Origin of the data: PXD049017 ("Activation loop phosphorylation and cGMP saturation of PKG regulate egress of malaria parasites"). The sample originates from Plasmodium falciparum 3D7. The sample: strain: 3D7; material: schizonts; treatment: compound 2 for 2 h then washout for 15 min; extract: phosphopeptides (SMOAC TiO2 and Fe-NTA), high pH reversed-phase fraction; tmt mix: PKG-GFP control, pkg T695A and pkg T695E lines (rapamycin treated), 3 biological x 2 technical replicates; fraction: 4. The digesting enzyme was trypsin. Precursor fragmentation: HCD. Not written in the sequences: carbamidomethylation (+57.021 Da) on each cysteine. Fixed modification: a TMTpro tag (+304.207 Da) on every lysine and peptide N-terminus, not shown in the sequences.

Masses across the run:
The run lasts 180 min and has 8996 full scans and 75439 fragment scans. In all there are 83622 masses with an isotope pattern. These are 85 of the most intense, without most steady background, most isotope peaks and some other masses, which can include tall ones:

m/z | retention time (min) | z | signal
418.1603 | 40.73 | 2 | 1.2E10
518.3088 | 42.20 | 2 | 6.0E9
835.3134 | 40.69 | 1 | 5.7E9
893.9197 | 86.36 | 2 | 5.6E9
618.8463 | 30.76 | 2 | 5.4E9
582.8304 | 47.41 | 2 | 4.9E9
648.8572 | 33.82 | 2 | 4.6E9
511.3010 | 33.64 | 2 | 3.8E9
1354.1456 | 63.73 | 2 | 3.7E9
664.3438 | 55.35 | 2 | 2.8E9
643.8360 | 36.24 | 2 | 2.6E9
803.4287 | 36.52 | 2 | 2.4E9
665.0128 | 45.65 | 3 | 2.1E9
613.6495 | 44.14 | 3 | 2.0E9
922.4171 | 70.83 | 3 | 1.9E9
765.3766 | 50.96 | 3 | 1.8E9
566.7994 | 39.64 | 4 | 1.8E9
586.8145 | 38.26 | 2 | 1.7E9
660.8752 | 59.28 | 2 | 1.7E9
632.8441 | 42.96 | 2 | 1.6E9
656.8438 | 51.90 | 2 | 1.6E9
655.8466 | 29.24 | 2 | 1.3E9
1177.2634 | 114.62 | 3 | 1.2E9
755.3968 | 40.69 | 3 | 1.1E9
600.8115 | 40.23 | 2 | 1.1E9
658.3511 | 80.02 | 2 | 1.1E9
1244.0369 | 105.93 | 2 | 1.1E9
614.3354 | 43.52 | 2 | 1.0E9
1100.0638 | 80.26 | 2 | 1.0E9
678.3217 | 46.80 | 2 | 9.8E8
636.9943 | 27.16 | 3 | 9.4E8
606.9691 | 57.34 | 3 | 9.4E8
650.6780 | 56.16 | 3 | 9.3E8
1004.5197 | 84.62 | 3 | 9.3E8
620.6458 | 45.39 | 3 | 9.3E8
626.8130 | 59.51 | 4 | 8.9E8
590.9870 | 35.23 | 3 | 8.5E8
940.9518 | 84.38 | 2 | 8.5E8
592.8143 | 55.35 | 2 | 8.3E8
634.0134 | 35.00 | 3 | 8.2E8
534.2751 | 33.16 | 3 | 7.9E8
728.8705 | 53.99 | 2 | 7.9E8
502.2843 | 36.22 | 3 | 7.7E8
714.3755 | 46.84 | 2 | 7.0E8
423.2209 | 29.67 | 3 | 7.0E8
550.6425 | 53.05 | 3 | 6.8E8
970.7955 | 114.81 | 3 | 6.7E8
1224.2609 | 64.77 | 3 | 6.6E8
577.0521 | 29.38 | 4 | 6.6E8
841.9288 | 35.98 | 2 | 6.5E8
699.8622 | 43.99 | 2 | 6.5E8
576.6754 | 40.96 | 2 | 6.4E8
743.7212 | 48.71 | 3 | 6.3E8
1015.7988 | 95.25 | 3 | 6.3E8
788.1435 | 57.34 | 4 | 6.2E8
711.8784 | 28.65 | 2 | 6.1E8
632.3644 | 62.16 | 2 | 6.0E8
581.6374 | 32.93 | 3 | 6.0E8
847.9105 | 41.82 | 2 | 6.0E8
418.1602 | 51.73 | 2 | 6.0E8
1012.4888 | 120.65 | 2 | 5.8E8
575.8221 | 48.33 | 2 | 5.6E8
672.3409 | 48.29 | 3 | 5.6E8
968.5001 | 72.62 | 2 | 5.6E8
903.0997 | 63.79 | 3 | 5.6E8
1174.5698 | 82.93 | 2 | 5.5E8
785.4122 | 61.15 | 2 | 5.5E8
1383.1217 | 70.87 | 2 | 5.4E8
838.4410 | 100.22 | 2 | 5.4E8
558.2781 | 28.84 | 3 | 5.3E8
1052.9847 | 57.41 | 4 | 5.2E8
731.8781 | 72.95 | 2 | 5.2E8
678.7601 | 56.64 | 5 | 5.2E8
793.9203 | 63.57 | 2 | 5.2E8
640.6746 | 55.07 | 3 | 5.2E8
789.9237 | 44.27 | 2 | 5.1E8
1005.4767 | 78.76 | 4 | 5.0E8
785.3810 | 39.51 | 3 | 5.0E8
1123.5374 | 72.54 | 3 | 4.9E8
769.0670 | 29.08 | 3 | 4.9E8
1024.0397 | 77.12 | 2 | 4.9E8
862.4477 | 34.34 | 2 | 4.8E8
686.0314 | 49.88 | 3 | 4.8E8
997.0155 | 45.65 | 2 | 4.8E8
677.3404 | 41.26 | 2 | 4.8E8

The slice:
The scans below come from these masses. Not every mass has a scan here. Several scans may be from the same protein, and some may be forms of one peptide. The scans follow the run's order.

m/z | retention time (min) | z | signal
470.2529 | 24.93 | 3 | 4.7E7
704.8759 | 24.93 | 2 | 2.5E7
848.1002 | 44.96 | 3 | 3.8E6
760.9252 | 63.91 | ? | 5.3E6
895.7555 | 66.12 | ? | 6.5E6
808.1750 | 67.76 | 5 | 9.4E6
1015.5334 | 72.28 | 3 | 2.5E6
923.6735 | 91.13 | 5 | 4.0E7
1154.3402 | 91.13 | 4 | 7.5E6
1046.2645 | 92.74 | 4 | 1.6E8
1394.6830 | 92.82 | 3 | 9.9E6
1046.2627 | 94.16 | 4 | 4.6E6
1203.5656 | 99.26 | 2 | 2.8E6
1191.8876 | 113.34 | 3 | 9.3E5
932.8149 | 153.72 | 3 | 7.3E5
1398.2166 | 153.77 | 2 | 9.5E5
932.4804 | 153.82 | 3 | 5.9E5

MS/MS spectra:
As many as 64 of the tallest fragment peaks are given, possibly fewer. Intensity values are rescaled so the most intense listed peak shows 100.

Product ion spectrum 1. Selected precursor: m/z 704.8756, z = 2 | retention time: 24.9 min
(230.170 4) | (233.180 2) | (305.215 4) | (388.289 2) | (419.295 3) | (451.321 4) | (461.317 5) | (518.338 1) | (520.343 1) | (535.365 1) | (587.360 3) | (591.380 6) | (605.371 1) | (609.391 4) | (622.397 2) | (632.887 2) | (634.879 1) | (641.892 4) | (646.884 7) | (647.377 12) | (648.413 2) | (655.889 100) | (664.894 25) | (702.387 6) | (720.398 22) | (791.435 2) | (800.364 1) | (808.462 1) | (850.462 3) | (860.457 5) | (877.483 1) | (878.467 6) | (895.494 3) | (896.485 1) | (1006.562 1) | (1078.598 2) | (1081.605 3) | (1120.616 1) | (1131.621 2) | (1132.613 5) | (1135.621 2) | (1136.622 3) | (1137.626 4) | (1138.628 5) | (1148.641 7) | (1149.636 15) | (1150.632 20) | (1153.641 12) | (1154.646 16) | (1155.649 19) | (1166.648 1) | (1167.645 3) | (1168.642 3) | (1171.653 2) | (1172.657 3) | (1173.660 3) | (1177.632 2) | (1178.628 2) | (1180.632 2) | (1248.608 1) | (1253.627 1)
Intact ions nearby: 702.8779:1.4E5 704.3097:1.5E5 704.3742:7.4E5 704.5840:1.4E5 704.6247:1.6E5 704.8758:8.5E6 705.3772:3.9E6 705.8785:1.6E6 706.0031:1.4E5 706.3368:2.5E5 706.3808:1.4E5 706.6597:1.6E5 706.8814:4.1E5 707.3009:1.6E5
Sequence: RGSDAS[+79.9663]K - 0.99
From: Myosin E, putative (PF3D7_0613900, C6KSY1)
Fragment assignments: 451.321 (y(1)), 461.317 (b(1)), 518.338 (b(2)), 605.371 (b(3)), 720.398 (b(4)), 791.435 (b(5)), 520.343 (y(2)-H3PO4), 591.380 (y(3)-H3PO4), 850.462 (y(6)-H3PO4), 587.360 (b(3)-H2O), 702.387 (b(4)-H2O), 860.457 (b(6)-H3PO4), 655.889 (parent-H3PO4++), 305.215 (intact tag)

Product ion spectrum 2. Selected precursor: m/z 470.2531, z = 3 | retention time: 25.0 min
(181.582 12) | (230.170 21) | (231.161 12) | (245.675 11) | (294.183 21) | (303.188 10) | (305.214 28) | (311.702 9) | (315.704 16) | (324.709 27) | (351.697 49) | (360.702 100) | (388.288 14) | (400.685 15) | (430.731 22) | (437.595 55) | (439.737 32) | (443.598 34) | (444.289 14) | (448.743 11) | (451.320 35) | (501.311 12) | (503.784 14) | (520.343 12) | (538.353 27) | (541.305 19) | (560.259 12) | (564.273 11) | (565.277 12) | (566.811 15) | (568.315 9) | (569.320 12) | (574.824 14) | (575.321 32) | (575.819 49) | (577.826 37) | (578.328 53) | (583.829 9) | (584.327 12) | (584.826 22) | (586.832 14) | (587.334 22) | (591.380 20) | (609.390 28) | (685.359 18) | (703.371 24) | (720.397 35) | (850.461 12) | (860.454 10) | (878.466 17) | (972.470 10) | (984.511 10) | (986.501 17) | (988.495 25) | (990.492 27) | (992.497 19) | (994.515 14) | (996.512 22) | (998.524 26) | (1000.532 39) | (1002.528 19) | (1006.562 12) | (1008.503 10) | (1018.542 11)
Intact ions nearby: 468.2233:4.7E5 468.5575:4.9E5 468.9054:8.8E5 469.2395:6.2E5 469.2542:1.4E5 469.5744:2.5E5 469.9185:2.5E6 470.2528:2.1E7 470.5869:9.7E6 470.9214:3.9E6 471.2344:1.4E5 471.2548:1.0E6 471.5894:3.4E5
Sequence: RGS[+79.9663]DASK - 0.80 or RGSDAS[+79.9663]K - 0.20
From: Myosin E, putative (PF3D7_0613900, C6KSY1)
Fragment assignments for the leading candidate: 451.320 (y(1)), 538.353 (y(2)), 609.390 (y(3)), 231.161 (b(1)++), 400.685 (b(4)++), 520.343 (y(2)-H2O), 591.380 (y(3)-H2O), 850.461 (y(6)-H3PO4), 501.311 (b(2)-NH3), 294.183 (b(3)-H3PO4++), 351.697 (b(4)-H3PO4++), 860.454 (b(6)-H3PO4), 430.731 (b(6)-H3PO4++), 437.595 (parent-H3PO4+++), 305.214 (intact tag)

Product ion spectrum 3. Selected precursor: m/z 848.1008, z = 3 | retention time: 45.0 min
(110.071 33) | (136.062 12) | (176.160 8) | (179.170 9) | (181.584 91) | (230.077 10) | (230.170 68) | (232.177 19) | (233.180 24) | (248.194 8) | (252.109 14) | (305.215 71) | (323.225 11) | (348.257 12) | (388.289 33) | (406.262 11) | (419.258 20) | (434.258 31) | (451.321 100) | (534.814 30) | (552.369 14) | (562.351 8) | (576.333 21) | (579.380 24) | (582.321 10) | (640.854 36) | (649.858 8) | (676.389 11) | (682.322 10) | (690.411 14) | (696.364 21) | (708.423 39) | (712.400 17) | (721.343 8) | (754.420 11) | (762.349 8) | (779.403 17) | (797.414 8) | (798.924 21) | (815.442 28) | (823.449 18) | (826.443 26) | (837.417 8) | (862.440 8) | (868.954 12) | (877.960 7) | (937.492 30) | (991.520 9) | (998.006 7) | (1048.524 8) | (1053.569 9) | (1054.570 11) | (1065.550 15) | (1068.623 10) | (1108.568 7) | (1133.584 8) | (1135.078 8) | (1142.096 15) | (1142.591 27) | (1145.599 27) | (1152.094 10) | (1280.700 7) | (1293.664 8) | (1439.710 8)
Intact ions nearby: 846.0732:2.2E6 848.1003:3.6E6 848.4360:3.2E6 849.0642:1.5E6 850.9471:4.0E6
Sequence: ESKDT[+79.9663]EVQNDEQK - 0.99
From: Myosin E, putative (PF3D7_0613900, C6KSY1)
Fragment assignments: 451.321 (y(1)), 579.380 (y(2)), 708.423 (y(3)), 823.449 (y(4)), 937.492 (y(5)), 1065.550 (y(6)), 1293.664 (y(8)), 434.258 (b(1)), 1068.623 (b(4)), 534.814 (b(4)++), 562.351 (y(2)-NH3), 690.411 (y(3)-H2O), 1048.524 (y(6)-NH3), 576.333 (b(5)-H3PO4++), 1280.700 (b(6)-H3PO4), 640.854 (b(6)-H3PO4++), 754.420 (b(8)-H3PO4++), 868.954 (b(10)-H3PO4++), 406.262 (a(1)), 815.442 (parent-H3PO4+++), 305.215 (intact tag)

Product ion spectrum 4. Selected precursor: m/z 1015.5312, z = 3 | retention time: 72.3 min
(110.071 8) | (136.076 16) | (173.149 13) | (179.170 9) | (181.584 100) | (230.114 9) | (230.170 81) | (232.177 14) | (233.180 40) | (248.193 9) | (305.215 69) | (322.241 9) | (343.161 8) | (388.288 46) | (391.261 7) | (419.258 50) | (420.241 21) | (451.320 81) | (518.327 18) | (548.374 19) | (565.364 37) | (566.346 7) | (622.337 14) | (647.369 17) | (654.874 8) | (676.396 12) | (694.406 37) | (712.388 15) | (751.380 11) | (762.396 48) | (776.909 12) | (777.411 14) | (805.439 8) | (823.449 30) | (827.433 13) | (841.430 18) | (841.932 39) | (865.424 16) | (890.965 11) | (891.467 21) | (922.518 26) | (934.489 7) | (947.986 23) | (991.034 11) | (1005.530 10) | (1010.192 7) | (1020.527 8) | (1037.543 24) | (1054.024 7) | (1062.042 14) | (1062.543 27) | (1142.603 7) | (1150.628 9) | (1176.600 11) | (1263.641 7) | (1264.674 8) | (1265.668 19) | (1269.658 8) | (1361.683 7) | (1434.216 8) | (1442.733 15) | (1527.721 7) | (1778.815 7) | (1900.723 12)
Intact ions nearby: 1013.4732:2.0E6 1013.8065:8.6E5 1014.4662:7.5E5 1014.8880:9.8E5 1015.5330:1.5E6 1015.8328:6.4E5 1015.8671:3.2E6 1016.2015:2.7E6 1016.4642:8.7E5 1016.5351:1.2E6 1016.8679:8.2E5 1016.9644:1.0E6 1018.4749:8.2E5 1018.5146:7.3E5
Sequence: NVEDNKDEEVNIDVEENK - 0.99
From: Myosin E, putative (PF3D7_0613900, C6KSY1)
Fragment assignments: 451.320 (y(1)), 565.364 (y(2)), 694.406 (y(3)), 823.449 (y(4)), 922.518 (y(5)), 1037.543 (y(6)), 1150.628 (y(7)), 1264.674 (y(8)), 419.258 (b(1)), 518.327 (b(2)), 647.369 (b(3)), 762.396 (b(4)), 654.874 (b(6)++), 712.388 (b(7)++), 776.909 (b(8)++), 841.430 (b(9)++), 890.965 (b(10)++), 947.986 (b(11)++), 1062.042 (b(13)++), 676.396 (y(3)-H2O), 805.439 (y(4)-H2O), 1020.527 (y(6)-NH3), 391.261 (a(1)), 343.161 (internal-EVN), 777.411 (internal-DNKD), 305.215 (intact tag), 891.467 (b(10)++ 13C), 1062.543 (b(13)++ 13C)

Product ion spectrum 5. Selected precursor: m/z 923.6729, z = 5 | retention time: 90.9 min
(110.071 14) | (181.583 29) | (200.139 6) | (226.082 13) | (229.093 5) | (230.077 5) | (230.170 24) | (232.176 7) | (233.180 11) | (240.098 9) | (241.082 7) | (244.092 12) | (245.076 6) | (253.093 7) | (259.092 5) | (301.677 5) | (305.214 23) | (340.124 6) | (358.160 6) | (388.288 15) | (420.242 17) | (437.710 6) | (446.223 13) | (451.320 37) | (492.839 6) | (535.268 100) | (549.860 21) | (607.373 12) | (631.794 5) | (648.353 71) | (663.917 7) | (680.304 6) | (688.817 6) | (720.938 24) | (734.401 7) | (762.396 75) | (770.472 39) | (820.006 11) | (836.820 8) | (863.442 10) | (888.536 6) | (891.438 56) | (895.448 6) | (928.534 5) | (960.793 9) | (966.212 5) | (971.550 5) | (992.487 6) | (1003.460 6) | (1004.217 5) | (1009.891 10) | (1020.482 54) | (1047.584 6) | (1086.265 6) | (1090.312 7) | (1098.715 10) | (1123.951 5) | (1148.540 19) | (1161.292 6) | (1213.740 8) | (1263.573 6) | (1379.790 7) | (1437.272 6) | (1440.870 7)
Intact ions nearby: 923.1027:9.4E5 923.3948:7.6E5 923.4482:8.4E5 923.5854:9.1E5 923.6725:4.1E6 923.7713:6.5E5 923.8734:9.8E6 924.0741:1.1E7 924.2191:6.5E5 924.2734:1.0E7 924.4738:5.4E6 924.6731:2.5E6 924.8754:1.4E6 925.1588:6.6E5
Sequence: DDINEEQNNIDEIYKS[+79.9663]DDHVVNLDNTKK - 0.90 or DDINEEQNNIDEIY[+79.9663]KSDDHVVNLDNTKK - 0.10
From: Myosin E, putative (PF3D7_0613900, C6KSY1)
Fragment assignments for the leading candidate: 451.320 (y(1)), 492.839 (y(3)++), 1098.715 (y(4)), 549.860 (y(4)++), 1213.740 (y(5)), 607.373 (y(5)++), 663.917 (y(6)++), 1440.870 (y(7)), 720.938 (y(7)++), 770.472 (y(8)++), 820.006 (y(9)++), 888.536 (y(10)++), 1004.217 (y(17)+++), 420.242 (b(1)), 535.268 (b(2)), 648.353 (b(3)), 762.396 (b(4)), 891.438 (b(5)), 1020.482 (b(6)), 1148.540 (b(7)), 1003.460 (b(6)-NH3), 734.401 (a(4)), 863.442 (a(5)), 992.487 (a(6)), 226.082 (internal-NE-H2O), 229.093 (internal-NN), 230.077 (internal-DN), 241.082 (internal-EE-H2O), 244.092 (internal-NE), 245.076 (internal-DE), 253.093 (internal-DH), 259.092 (internal-EE), 358.160 (internal-IDE), 110.071 (imm(H)), 305.214 (intact tag)

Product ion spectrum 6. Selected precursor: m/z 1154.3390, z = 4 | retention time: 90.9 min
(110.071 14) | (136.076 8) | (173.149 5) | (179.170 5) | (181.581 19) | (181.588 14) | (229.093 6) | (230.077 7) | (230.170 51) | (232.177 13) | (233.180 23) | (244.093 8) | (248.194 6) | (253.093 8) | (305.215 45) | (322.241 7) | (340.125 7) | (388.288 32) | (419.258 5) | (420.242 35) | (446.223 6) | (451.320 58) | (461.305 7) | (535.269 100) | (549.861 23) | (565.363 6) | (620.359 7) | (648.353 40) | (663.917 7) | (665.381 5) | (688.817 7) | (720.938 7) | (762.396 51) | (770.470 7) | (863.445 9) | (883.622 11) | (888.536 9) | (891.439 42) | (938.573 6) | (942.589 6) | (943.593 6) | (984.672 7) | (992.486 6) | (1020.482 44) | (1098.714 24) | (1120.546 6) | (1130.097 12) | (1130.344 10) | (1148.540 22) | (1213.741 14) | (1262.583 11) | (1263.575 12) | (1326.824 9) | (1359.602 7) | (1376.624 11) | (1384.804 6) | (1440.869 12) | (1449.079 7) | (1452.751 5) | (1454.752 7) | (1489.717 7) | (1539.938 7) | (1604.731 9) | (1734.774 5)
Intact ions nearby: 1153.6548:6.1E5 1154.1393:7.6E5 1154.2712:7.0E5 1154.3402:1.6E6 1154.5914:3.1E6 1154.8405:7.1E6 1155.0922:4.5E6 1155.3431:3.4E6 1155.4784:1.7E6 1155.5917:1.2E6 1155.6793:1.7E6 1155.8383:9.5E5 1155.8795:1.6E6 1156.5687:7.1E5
The same neutral mass as scan 5, at another charge and at about the same time. The peaks in common include that scan's y(4), y(4)++, y(5), y(6)++, y(7), y(7)++, y(8)++ and y(10)++.
Sequence: DDINEEQNNIDEIYKS[+79.9663]DDHVVNLDNTKK - 0.95
From: Myosin E, putative (PF3D7_0613900, C6KSY1)
Fragment assignments: 451.320 (y(1)), 883.622 (y(2)), 984.672 (y(3)), 1098.714 (y(4)), 549.861 (y(4)++), 1213.741 (y(5)), 1326.824 (y(6)), 663.917 (y(6)++), 1440.869 (y(7)), 720.938 (y(7)++), 1539.938 (y(8)), 770.470 (y(8)++), 888.536 (y(10)++), 420.242 (b(1)), 535.269 (b(2)), 648.353 (b(3)), 762.396 (b(4)), 891.439 (b(5)), 1020.482 (b(6)), 1148.540 (b(7)), 1262.583 (b(8)), 1376.624 (b(9)), 1489.717 (b(10)), 1604.731 (b(11)), 1359.602 (b(9)-NH3), 620.359 (a(3)), 863.445 (a(5)), 992.486 (a(6)), 1120.546 (a(7)), 229.093 (internal-NN), 230.077 (internal-DN), 244.093 (internal-NE), 253.093 (internal-DH), 110.071 (imm(H)), 136.076 (imm(Y)), 305.215 (intact tag), 1263.575 (b(8) 13C)

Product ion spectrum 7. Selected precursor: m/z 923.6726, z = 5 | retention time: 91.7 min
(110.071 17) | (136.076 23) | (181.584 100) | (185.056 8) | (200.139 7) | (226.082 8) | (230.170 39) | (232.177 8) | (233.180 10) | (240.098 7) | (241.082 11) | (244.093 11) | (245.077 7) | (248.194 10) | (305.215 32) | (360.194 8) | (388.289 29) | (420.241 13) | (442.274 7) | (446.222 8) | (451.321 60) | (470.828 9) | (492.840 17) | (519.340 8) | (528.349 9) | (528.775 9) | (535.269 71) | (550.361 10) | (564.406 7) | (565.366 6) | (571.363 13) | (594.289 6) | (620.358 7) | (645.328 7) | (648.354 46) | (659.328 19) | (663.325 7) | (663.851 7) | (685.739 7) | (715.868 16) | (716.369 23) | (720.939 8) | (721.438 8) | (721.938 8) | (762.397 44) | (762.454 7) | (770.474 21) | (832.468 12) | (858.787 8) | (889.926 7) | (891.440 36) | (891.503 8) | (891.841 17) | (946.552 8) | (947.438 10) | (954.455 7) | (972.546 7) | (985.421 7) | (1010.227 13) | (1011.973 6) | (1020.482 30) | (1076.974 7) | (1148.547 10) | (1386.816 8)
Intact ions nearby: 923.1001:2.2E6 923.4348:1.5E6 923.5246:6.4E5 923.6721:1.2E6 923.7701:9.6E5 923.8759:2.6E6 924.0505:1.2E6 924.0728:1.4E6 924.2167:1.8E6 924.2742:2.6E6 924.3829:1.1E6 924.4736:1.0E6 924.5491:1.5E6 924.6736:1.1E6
The same neutral mass as scan 6, in a different charge state. Recurring here: that scan's b(3), b(4), b(5), b(6), b(7), y(1), y(7)++ and y(8)++.
Sequence: DDINEEQNNIDEIYKS[+79.9663]DDHVVNLDNTKK - 0.75 or DDINEEQNNIDEIY[+79.9663]KSDDHVVNLDNTKK - 0.10
From: Myosin E, putative (PF3D7_0613900, C6KSY1)
Fragment assignments for the leading candidate: 451.321 (y(1)), 492.840 (y(3)++), 720.939 (y(7)++), 770.474 (y(8)++), 420.241 (b(1)), 535.269 (b(2)), 648.354 (b(3)), 762.397 (b(4)), 891.440 (b(5)), 1020.482 (b(6)), 1148.547 (b(7)), 620.358 (a(3)), 110.071 (imm(H)), 136.076 (imm(Y)), 305.215 (intact tag), 721.438 (y(7)++ 13C), 721.938 (y(7)++ 13C2)

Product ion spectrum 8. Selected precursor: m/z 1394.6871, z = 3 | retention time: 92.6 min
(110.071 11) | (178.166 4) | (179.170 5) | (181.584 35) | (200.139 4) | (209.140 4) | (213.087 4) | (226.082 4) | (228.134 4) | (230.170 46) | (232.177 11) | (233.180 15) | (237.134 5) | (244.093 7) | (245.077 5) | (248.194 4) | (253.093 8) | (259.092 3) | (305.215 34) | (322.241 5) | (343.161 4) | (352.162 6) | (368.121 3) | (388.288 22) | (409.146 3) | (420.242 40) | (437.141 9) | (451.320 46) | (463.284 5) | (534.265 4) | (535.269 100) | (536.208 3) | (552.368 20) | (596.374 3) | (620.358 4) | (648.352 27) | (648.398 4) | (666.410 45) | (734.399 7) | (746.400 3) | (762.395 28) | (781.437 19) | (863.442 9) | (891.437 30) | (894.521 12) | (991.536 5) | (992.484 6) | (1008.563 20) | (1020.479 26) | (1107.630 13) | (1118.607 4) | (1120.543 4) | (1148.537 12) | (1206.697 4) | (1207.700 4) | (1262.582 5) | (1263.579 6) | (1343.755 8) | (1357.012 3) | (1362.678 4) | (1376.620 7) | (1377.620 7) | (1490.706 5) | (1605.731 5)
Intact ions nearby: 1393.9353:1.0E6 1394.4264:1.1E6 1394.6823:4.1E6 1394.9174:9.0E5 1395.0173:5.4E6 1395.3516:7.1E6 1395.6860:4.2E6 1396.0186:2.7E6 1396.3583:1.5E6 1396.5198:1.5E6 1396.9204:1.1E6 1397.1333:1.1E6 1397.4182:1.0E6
Against scan 6, the neutral mass is about 432.29 Da lighter. Recurring here: that scan's b(3), b(4), b(5), b(6), b(7), b(8), b(9) and y(1). Moved by the same mass: that scan's y(4) to 666.410 (y(3) here), y(5) to 781.437 (y(4) here), y(6) to 894.521 (y(5) here), y(7) to 1008.563 (y(6) here), y(8) to 1107.630 (y(7) here).
Sequence: DDINEEQNNIDEIYKS[+79.9663]DDHVVNLDNTK - 0.90 or DDINEEQNNIDEIY[+79.9663]KSDDHVVNLDNTK - 0.10
From: Myosin E, putative (PF3D7_0613900, C6KSY1)
Fragment assignments for the leading candidate: 451.320 (y(1)), 552.368 (y(2)), 666.410 (y(3)), 781.437 (y(4)), 894.521 (y(5)), 1008.563 (y(6)), 1107.630 (y(7)), 1206.697 (y(8)), 1343.755 (y(9)), 420.242 (b(1)), 535.269 (b(2)), 648.352 (b(3)), 762.395 (b(4)), 891.437 (b(5)), 1020.479 (b(6)), 1148.537 (b(7)), 1262.582 (b(8)), 1376.620 (b(9)), 648.398 (y(3)-H2O), 991.536 (y(6)-NH3), 620.358 (a(3)), 734.399 (a(4)), 863.442 (a(5)), 992.484 (a(6)), 1120.543 (a(7)), 200.139 (internal-IN-CO), 209.140 (internal-HV-CO), 226.082 (internal-NE-H2O), 228.134 (internal-IN), 237.134 (internal-HV), 244.093 (internal-NE), 245.077 (internal-DE), 253.093 (internal-DH), 259.092 (internal-EE), 343.161 (internal-DIN), 352.162 (internal-DHV), 368.121 (internal-DDH), 596.374 (internal-YK), 110.071 (imm(H)), 305.215 (intact tag), 1207.700 (y(8) 13C), 1263.579 (b(8) 13C), 1377.620 (b(9) 13C)

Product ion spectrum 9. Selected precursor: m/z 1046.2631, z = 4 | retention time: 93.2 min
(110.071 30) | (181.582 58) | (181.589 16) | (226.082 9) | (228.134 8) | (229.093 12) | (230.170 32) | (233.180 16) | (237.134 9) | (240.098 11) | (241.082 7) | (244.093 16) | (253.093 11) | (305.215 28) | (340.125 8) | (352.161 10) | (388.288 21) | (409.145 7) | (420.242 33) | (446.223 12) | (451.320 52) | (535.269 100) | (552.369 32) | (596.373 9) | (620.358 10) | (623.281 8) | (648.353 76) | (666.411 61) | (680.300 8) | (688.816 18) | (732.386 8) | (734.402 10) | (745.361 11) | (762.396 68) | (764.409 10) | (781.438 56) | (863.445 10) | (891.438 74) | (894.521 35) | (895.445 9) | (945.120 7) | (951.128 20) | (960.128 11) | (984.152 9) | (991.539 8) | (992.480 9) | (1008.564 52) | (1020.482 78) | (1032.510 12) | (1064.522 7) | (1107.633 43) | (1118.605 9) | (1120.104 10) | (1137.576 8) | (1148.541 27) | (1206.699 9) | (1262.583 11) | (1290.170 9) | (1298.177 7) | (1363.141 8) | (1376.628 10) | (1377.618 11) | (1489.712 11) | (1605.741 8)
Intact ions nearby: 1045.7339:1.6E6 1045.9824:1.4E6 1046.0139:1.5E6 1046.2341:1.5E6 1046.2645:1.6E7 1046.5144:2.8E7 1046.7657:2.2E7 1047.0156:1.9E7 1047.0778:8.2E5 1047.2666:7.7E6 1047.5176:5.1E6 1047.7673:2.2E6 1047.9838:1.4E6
Same neutral mass as scan 8, at another charge. Recurring here: that scan's y(1), y(2), y(3), y(4), y(5), y(6), y(7) and y(8).
Sequence: DDINEEQNNIDEIYKS[+79.9663]DDHVVNLDNTK - 0.95
From: Myosin E, putative (PF3D7_0613900, C6KSY1)
Fragment assignments: 451.320 (y(1)), 552.369 (y(2)), 666.411 (y(3)), 781.438 (y(4)), 894.521 (y(5)), 1008.564 (y(6)), 1107.633 (y(7)), 1206.699 (y(8)), 420.242 (b(1)), 535.269 (b(2)), 648.353 (b(3)), 762.396 (b(4)), 891.438 (b(5)), 1020.482 (b(6)), 1148.541 (b(7)), 1262.583 (b(8)), 1376.628 (b(9)), 1489.712 (b(10)), 764.409 (y(4)-NH3), 991.539 (y(6)-NH3), 1298.177 (y(17)-H3PO4++), 620.358 (a(3)), 734.402 (a(4)), 863.445 (a(5)), 992.480 (a(6)), 226.082 (internal-NE-H2O), 228.134 (internal-IN), 229.093 (internal-NN), 237.134 (internal-HV), 244.093 (internal-NE), 253.093 (internal-DH), 352.161 (internal-DHV), 596.373 (internal-YK), 110.071 (imm(H)), 305.215 (intact tag)

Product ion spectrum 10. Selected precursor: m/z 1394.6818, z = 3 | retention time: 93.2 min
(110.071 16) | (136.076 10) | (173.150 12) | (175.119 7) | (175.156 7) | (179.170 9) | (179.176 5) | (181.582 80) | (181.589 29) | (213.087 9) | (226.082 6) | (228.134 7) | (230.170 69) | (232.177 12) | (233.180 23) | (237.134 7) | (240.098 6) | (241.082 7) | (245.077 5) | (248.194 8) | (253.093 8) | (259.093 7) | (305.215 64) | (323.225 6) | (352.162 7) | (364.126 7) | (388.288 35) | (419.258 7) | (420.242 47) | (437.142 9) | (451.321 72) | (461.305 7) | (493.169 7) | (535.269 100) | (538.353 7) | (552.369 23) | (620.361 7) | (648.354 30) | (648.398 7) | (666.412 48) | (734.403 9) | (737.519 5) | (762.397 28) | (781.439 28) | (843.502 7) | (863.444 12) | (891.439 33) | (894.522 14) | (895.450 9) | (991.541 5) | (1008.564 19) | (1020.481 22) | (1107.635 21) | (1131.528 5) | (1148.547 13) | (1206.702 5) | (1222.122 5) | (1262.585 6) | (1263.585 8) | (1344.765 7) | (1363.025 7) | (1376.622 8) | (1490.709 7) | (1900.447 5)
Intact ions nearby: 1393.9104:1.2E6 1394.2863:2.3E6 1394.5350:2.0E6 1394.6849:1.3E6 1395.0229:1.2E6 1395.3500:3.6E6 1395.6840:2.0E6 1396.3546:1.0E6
Same neutral mass as scan 9, in a different charge state and at about the same time. Shared peaks include scan 9's y(1), y(2), y(3), y(4), y(5), y(6), y(7) and y(8).
Sequence: DDINEEQNNIDEIYKS[+79.9663]DDHVVNLDNTK - 0.85 or DDINEEQNNIDEIY[+79.9663]KSDDHVVNLDNTK - 0.10
From: Myosin E, putative (PF3D7_0613900, C6KSY1)
Fragment assignments for the leading candidate: 451.321 (y(1)), 552.369 (y(2)), 666.412 (y(3)), 781.439 (y(4)), 894.522 (y(5)), 1008.564 (y(6)), 1107.635 (y(7)), 1206.702 (y(8)), 420.242 (b(1)), 535.269 (b(2)), 648.354 (b(3)), 762.397 (b(4)), 891.439 (b(5)), 1020.481 (b(6)), 1148.547 (b(7)), 1262.585 (b(8)), 1376.622 (b(9)), 648.398 (y(3)-H2O), 991.541 (y(6)-NH3), 620.361 (a(3)), 734.403 (a(4)), 863.444 (a(5)), 228.134 (internal-IN), 237.134 (internal-HV), 241.082 (internal-EE-H2O), 245.077 (internal-DE), 253.093 (internal-DH), 259.093 (internal-EE), 352.162 (internal-DHV), 110.071 (imm(H)), 136.076 (imm(Y)), 305.215 (intact tag), 1263.585 (b(8) 13C)

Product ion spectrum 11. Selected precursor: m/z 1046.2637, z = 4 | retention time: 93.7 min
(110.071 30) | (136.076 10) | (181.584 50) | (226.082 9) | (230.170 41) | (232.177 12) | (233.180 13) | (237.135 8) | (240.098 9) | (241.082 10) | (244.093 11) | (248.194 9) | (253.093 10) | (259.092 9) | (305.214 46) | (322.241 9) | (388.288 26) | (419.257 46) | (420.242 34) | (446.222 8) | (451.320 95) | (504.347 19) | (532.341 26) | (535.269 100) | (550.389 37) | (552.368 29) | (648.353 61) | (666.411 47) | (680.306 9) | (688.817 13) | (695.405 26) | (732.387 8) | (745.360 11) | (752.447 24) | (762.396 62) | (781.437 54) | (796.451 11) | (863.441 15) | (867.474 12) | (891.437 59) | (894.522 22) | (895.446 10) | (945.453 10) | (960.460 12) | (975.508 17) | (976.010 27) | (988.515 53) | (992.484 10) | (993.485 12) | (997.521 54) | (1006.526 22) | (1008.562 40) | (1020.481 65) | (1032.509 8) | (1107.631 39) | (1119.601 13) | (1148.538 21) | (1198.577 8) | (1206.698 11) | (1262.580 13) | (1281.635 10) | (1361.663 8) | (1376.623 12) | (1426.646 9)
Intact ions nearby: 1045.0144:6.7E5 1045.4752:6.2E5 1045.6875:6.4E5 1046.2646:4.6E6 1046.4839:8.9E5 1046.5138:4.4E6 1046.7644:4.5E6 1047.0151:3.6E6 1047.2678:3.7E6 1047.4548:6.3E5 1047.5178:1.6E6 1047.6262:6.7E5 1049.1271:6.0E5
Same neutral mass as scan 10, at another charge and at about the same time. Recurring here: that scan's y(1), y(2), y(3), y(4), y(5), y(6), y(7) and y(8).
Sequence: DDINEEQNNIDEIYKS[+79.9663]DDHVVNLDNTK - 0.95
From: Myosin E, putative (PF3D7_0613900, C6KSY1)
Fragment assignments: 451.320 (y(1)), 552.368 (y(2)), 666.411 (y(3)), 781.437 (y(4)), 894.522 (y(5)), 1008.562 (y(6)), 1107.631 (y(7)), 1206.698 (y(8)), 420.242 (b(1)), 535.269 (b(2)), 648.353 (b(3)), 762.396 (b(4)), 891.437 (b(5)), 1020.481 (b(6)), 1148.538 (b(7)), 1262.580 (b(8)), 1376.623 (b(9)), 1119.601 (y(14)-H3PO4++), 863.441 (a(5)), 992.484 (a(6)), 226.082 (internal-NE-H2O), 237.135 (internal-HV), 241.082 (internal-EE-H2O), 244.093 (internal-NE), 253.093 (internal-DH), 259.092 (internal-EE), 110.071 (imm(H)), 136.076 (imm(Y)), 305.214 (intact tag), 993.485 (a(6) 13C)

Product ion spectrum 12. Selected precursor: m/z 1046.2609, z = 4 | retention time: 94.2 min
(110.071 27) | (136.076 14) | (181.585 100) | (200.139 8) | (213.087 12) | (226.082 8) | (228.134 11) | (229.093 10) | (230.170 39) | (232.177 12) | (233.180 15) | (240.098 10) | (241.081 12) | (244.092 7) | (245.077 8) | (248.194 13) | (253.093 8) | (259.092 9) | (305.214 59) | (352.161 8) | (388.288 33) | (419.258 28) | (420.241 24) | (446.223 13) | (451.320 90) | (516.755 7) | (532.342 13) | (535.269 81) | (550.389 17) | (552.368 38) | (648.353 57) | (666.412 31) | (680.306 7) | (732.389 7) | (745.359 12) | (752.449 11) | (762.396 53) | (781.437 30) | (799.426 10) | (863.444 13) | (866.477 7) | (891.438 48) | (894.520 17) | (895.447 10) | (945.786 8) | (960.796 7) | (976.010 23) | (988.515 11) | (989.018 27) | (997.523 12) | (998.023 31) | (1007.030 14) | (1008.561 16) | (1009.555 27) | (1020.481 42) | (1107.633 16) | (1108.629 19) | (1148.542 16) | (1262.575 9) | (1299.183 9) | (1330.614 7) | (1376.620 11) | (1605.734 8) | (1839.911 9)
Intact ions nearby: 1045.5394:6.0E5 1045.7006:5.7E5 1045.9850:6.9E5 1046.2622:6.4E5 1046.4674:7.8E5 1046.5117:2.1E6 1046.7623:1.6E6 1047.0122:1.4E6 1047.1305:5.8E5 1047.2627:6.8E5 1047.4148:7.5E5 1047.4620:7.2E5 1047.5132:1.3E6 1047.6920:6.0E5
Same precursor as scan 9. The peaks in common include that scan's b(9), y(1), y(2), y(3), y(4), y(5), y(6) and y(7).
Sequence: DDINEEQNNIDEIYKS[+79.9663]DDHVVNLDNTK - 0.90 or DDINEEQNNIDEIY[+79.9663]KSDDHVVNLDNTK - 0.10
From: Myosin E, putative (PF3D7_0613900, C6KSY1)
Fragment assignments for the leading candidate: 451.320 (y(1)), 552.368 (y(2)), 666.412 (y(3)), 781.437 (y(4)), 894.520 (y(5)), 1008.561 (y(6)), 1107.633 (y(7)), 420.241 (b(1)), 535.269 (b(2)), 648.353 (b(3)), 762.396 (b(4)), 891.438 (b(5)), 1020.481 (b(6)), 1148.542 (b(7)), 1262.575 (b(8)), 1376.620 (b(9)), 863.444 (a(5)), 200.139 (internal-IN-CO), 226.082 (internal-NE-H2O), 228.134 (internal-IN), 229.093 (internal-NN), 241.081 (internal-EE-H2O), 244.092 (internal-NE), 245.077 (internal-DE), 253.093 (internal-DH), 259.092 (internal-EE), 352.161 (internal-DHV), 110.071 (imm(H)), 136.076 (imm(Y)), 305.214 (intact tag), 1108.629 (y(7) 13C)

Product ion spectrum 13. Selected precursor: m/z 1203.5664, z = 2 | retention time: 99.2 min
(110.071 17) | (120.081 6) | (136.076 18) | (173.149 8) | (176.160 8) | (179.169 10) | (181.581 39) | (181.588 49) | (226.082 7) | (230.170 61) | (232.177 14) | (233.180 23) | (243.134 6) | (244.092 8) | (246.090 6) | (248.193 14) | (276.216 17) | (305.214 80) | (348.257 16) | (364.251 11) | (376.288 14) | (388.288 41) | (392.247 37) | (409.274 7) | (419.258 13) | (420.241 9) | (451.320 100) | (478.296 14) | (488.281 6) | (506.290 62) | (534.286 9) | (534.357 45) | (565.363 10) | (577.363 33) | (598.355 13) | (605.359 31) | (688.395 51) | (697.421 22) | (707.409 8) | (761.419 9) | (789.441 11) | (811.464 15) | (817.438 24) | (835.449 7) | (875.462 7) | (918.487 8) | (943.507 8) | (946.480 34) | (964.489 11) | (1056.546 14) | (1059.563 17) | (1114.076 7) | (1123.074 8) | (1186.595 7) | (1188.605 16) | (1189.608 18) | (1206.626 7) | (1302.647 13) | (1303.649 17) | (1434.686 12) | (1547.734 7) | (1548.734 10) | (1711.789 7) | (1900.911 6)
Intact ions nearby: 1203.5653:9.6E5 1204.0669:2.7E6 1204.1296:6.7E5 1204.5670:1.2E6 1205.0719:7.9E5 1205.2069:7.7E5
Sequence: SNVT[+79.9663]EELENMNYM[+15.9949]K - 0.99
From: Myosin E, putative (PF3D7_0613900, C6KSY1)
Fragment assignments: 451.320 (y(1)), 598.355 (y(2)), 761.419 (y(3)), 875.462 (y(4)), 392.247 (b(1)), 506.290 (b(2)), 605.359 (b(3)), 534.357 (y(2)-CH4SO), 697.421 (y(3)-CH4SO), 811.464 (y(4)-CH4SO), 1056.546 (y(6)-CH4SO), 488.281 (b(2)-H2O), 688.395 (b(4)-H3PO4), 817.438 (b(5)-H3PO4), 946.480 (b(6)-H3PO4), 1059.563 (b(7)-H3PO4), 1188.605 (b(8)-H3PO4), 1302.647 (b(9)-H3PO4), 1547.734 (b(11)-H3PO4), 364.251 (a(1)), 478.296 (a(2)), 577.363 (a(3)), 226.082 (internal-EN-H2O), 243.134 (internal-EL), 244.092 (internal-EN), 246.090 (internal-NM), 136.076 (imm(Y)), 305.214 (intact tag), 1189.608 (b(8)-H3PO4 13C), 1303.649 (b(9)-H3PO4 13C), 1548.734 (b(11)-H3PO4 13C)

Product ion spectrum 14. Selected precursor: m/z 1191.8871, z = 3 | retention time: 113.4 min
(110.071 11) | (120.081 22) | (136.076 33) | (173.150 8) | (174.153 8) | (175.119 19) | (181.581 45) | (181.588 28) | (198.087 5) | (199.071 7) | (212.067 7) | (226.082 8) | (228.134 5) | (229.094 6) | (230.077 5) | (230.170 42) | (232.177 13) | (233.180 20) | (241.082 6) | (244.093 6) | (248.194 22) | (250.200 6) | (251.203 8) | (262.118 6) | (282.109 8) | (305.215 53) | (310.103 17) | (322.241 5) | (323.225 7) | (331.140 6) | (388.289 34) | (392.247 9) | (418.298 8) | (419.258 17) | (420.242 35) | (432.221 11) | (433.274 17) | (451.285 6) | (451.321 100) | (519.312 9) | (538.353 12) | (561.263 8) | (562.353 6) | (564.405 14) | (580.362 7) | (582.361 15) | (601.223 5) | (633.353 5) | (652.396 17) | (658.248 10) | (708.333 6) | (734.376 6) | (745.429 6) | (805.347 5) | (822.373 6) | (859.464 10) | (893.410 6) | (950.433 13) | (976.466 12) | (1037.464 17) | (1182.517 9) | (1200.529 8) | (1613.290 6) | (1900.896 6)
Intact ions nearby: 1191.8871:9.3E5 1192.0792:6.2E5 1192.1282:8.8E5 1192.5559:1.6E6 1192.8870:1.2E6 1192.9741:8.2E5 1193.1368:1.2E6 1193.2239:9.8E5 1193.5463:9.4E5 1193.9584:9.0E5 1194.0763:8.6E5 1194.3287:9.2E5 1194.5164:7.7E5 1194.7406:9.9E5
Sequence: DVNNNDKS[+79.9663]NVT[+79.9663]EELENMNYMK - 0.90
From: Myosin E, putative (PF3D7_0613900, C6KSY1)
Fragment assignments: 451.321 (y(1)), 582.361 (y(2)), 745.429 (y(3)), 859.464 (y(4)), 420.242 (b(1)), 519.312 (b(2)), 633.353 (b(3)), 976.466 (b(6)), 392.247 (a(1)), 136.076 (imm(Y)), 305.215 (intact tag)

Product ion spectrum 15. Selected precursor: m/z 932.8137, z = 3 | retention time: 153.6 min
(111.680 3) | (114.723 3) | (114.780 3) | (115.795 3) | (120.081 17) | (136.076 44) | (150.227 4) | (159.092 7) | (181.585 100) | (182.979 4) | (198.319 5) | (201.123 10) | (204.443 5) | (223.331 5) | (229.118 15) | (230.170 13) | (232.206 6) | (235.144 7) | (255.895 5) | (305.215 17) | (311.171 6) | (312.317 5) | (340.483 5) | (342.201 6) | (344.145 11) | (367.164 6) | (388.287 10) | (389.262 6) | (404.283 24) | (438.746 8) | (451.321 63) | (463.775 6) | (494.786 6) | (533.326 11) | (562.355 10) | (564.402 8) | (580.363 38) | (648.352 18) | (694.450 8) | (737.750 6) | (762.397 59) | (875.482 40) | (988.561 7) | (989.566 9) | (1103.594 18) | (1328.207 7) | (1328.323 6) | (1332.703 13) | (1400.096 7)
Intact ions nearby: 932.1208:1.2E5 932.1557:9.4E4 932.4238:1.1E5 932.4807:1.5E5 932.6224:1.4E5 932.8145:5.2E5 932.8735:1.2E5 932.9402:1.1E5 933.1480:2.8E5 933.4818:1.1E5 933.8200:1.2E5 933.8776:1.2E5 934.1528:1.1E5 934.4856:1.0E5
Sequence: VEDNIIDLDYVDLS[+79.9663]NLEK via the M+1 peak - 0.80 or VEDNIIDLDY[+79.9663]VDLSNLEK via the M+1 peak - 0.15
From: Myosin E, putative (PF3D7_0613900, C6KSY1)
Fragment assignments for the leading candidate: 451.321 (y(1)), 580.363 (y(2)), 404.283 (b(1)), 533.326 (b(2)), 648.352 (b(3)), 762.397 (b(4)), 875.482 (b(5)), 988.561 (b(6)), 1103.594 (b(7)), 562.355 (y(2)-H2O), 201.123 (internal-ID-CO), 229.118 (internal-ID), 342.201 (internal-IID), 344.145 (internal-DLD), 136.076 (imm(Y)), 305.215 (intact tag), 989.566 (b(6) 13C)

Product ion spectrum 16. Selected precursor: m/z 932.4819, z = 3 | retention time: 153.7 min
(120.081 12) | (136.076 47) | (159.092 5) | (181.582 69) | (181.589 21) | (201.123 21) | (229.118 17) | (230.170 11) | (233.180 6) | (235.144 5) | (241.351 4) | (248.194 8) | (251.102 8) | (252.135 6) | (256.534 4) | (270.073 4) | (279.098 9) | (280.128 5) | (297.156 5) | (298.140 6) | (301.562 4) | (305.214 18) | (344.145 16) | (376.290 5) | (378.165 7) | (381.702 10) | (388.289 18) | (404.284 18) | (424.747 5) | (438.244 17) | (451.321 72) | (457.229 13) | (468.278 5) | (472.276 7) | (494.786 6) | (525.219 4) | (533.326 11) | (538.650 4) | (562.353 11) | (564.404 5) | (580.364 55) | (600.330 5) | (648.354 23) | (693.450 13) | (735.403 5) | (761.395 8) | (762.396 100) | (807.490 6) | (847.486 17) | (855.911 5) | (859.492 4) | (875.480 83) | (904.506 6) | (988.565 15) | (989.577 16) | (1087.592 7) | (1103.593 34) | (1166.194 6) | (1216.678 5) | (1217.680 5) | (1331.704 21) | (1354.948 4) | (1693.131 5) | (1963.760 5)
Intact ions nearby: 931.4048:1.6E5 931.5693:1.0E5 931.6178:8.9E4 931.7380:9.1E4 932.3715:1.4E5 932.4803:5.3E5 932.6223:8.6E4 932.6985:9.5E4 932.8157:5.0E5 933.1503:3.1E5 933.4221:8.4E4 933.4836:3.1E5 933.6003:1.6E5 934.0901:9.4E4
Sequence: VEDNIIDLDYVDLS[+79.9663]NLEK - 0.90 or VEDNIIDLDY[+79.9663]VDLSNLEK - 0.10
From: Myosin E, putative (PF3D7_0613900, C6KSY1)
Fragment assignments for the leading candidate: 451.321 (y(1)), 580.364 (y(2)), 693.450 (y(3)), 807.490 (y(4)), 404.284 (b(1)), 533.326 (b(2)), 648.354 (b(3)), 762.396 (b(4)), 875.480 (b(5)), 988.565 (b(6)), 1103.593 (b(7)), 1216.678 (b(8)), 1331.704 (b(9)), 562.353 (y(2)-H2O), 376.290 (a(1)), 847.486 (a(5)), 201.123 (internal-ID-CO), 229.118 (internal-ID), 251.102 (internal-DY-CO), 279.098 (internal-DY), 344.145 (internal-DLD), 378.165 (internal-DYV), 457.229 (internal-IDLD), 136.076 (imm(Y)), 305.214 (intact tag), 989.577 (b(6) 13C), 1217.680 (b(8) 13C)

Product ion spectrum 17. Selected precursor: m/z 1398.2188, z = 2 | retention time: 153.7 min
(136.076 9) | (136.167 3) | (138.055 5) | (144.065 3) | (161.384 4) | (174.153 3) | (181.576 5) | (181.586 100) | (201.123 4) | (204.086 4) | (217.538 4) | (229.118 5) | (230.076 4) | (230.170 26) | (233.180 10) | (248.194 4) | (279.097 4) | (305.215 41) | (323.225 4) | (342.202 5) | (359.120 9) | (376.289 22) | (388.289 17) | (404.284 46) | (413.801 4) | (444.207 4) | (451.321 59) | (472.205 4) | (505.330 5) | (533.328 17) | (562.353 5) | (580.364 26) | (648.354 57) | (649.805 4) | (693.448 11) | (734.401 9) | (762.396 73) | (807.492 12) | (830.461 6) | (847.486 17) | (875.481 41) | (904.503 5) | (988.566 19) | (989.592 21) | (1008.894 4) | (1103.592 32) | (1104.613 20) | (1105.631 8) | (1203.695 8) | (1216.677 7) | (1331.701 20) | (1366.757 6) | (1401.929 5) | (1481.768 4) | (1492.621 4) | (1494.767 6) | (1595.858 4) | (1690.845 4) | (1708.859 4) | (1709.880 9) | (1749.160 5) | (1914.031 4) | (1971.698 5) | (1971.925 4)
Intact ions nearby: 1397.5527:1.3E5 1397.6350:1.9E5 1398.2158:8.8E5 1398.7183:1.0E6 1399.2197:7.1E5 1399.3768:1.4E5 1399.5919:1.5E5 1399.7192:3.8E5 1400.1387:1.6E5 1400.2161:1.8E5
Same neutral mass as scan 16, in a different charge state and at about the same time. Recurring here: scan 16's b(6), b(7), b(8), b(9), y(1), y(2), y(3) and y(4).
Sequence: VEDNIIDLDYVDLS[+79.9663]NLEK - 0.99
From: Myosin E, putative (PF3D7_0613900, C6KSY1)
Fragment assignments: 451.321 (y(1)), 580.364 (y(2)), 693.448 (y(3)), 807.492 (y(4)), 404.284 (b(1)), 533.328 (b(2)), 648.354 (b(3)), 762.396 (b(4)), 875.481 (b(5)), 988.566 (b(6)), 1103.592 (b(7)), 1216.677 (b(8)), 1331.701 (b(9)), 1494.767 (b(10)), 1708.859 (b(12)), 562.353 (y(2)-H2O), 989.592 (y(6)-H3PO4), 1203.695 (y(8)-H3PO4), 1366.757 (y(9)-H3PO4), 1709.880 (y(12)-H3PO4), 1690.845 (b(12)-H2O), 1971.925 (b(14)-NH3), 376.289 (a(1)), 505.330 (a(2)), 734.401 (a(4)), 847.486 (a(5)), 201.123 (internal-ID-CO), 229.118 (internal-ID), 230.076 (internal-DN), 279.097 (internal-DY), 342.202 (internal-IID), 359.120 (internal-EDN), 472.205 (internal-EDNI), 136.076 (imm(Y)), 305.215 (intact tag)

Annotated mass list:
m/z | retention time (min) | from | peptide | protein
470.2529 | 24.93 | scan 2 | RGS[+79.9663]DASK (site uncertain) | Myosin E, putative (C6KSY1)
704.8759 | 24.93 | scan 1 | RGSDAS[+79.9663]K | Myosin E, putative (C6KSY1)
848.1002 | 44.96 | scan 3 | ESKDT[+79.9663]EVQNDEQK | Myosin E, putative (C6KSY1)
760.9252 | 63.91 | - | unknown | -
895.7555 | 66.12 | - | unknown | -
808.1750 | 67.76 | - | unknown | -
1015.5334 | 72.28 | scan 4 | NVEDNKDEEVNIDVEENK | Myosin E, putative (C6KSY1)
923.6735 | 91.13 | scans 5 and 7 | DDINEEQNNIDEIYKS[+79.9663]DDHVVNLDNTKK (site uncertain) | Myosin E, putative (C6KSY1)
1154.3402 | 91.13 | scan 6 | DDINEEQNNIDEIYKS[+79.9663]DDHVVNLDNTKK | Myosin E, putative (C6KSY1)
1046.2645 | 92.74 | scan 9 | DDINEEQNNIDEIYKS[+79.9663]DDHVVNLDNTK | Myosin E, putative (C6KSY1)
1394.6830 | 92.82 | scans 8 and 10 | DDINEEQNNIDEIYKS[+79.9663]DDHVVNLDNTK (site uncertain) | Myosin E, putative (C6KSY1)
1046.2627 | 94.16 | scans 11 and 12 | DDINEEQNNIDEIYKS[+79.9663]DDHVVNLDNTK | Myosin E, putative (C6KSY1)
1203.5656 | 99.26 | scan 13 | SNVT[+79.9663]EELENMNYM[+15.9949]K | Myosin E, putative (C6KSY1)
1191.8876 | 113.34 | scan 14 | DVNNNDKS[+79.9663]NVT[+79.9663]EELENMNYMK | Myosin E, putative (C6KSY1)
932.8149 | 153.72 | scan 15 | VEDNIIDLDYVDLS[+79.9663]NLEK via the M+1 peak (site uncertain) | Myosin E, putative (C6KSY1)
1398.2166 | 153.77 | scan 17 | VEDNIIDLDYVDLS[+79.9663]NLEK | Myosin E, putative (C6KSY1)
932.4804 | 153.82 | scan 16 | VEDNIIDLDYVDLS[+79.9663]NLEK (site uncertain) | Myosin E, putative (C6KSY1)

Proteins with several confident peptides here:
- Scans 1, 2, 3, 4, 5, 6, 7, 8, 9, 10, 11, 12, 13, 14, 15, 16 and 17: 8 peptides of Myosin E, putative (PF3D7_0613900, C6KSY1). These scans cover residues 1235-1241, 1290-1307, 1408-1420, 1450-1467 and 1487-1535 of its 2153 residues.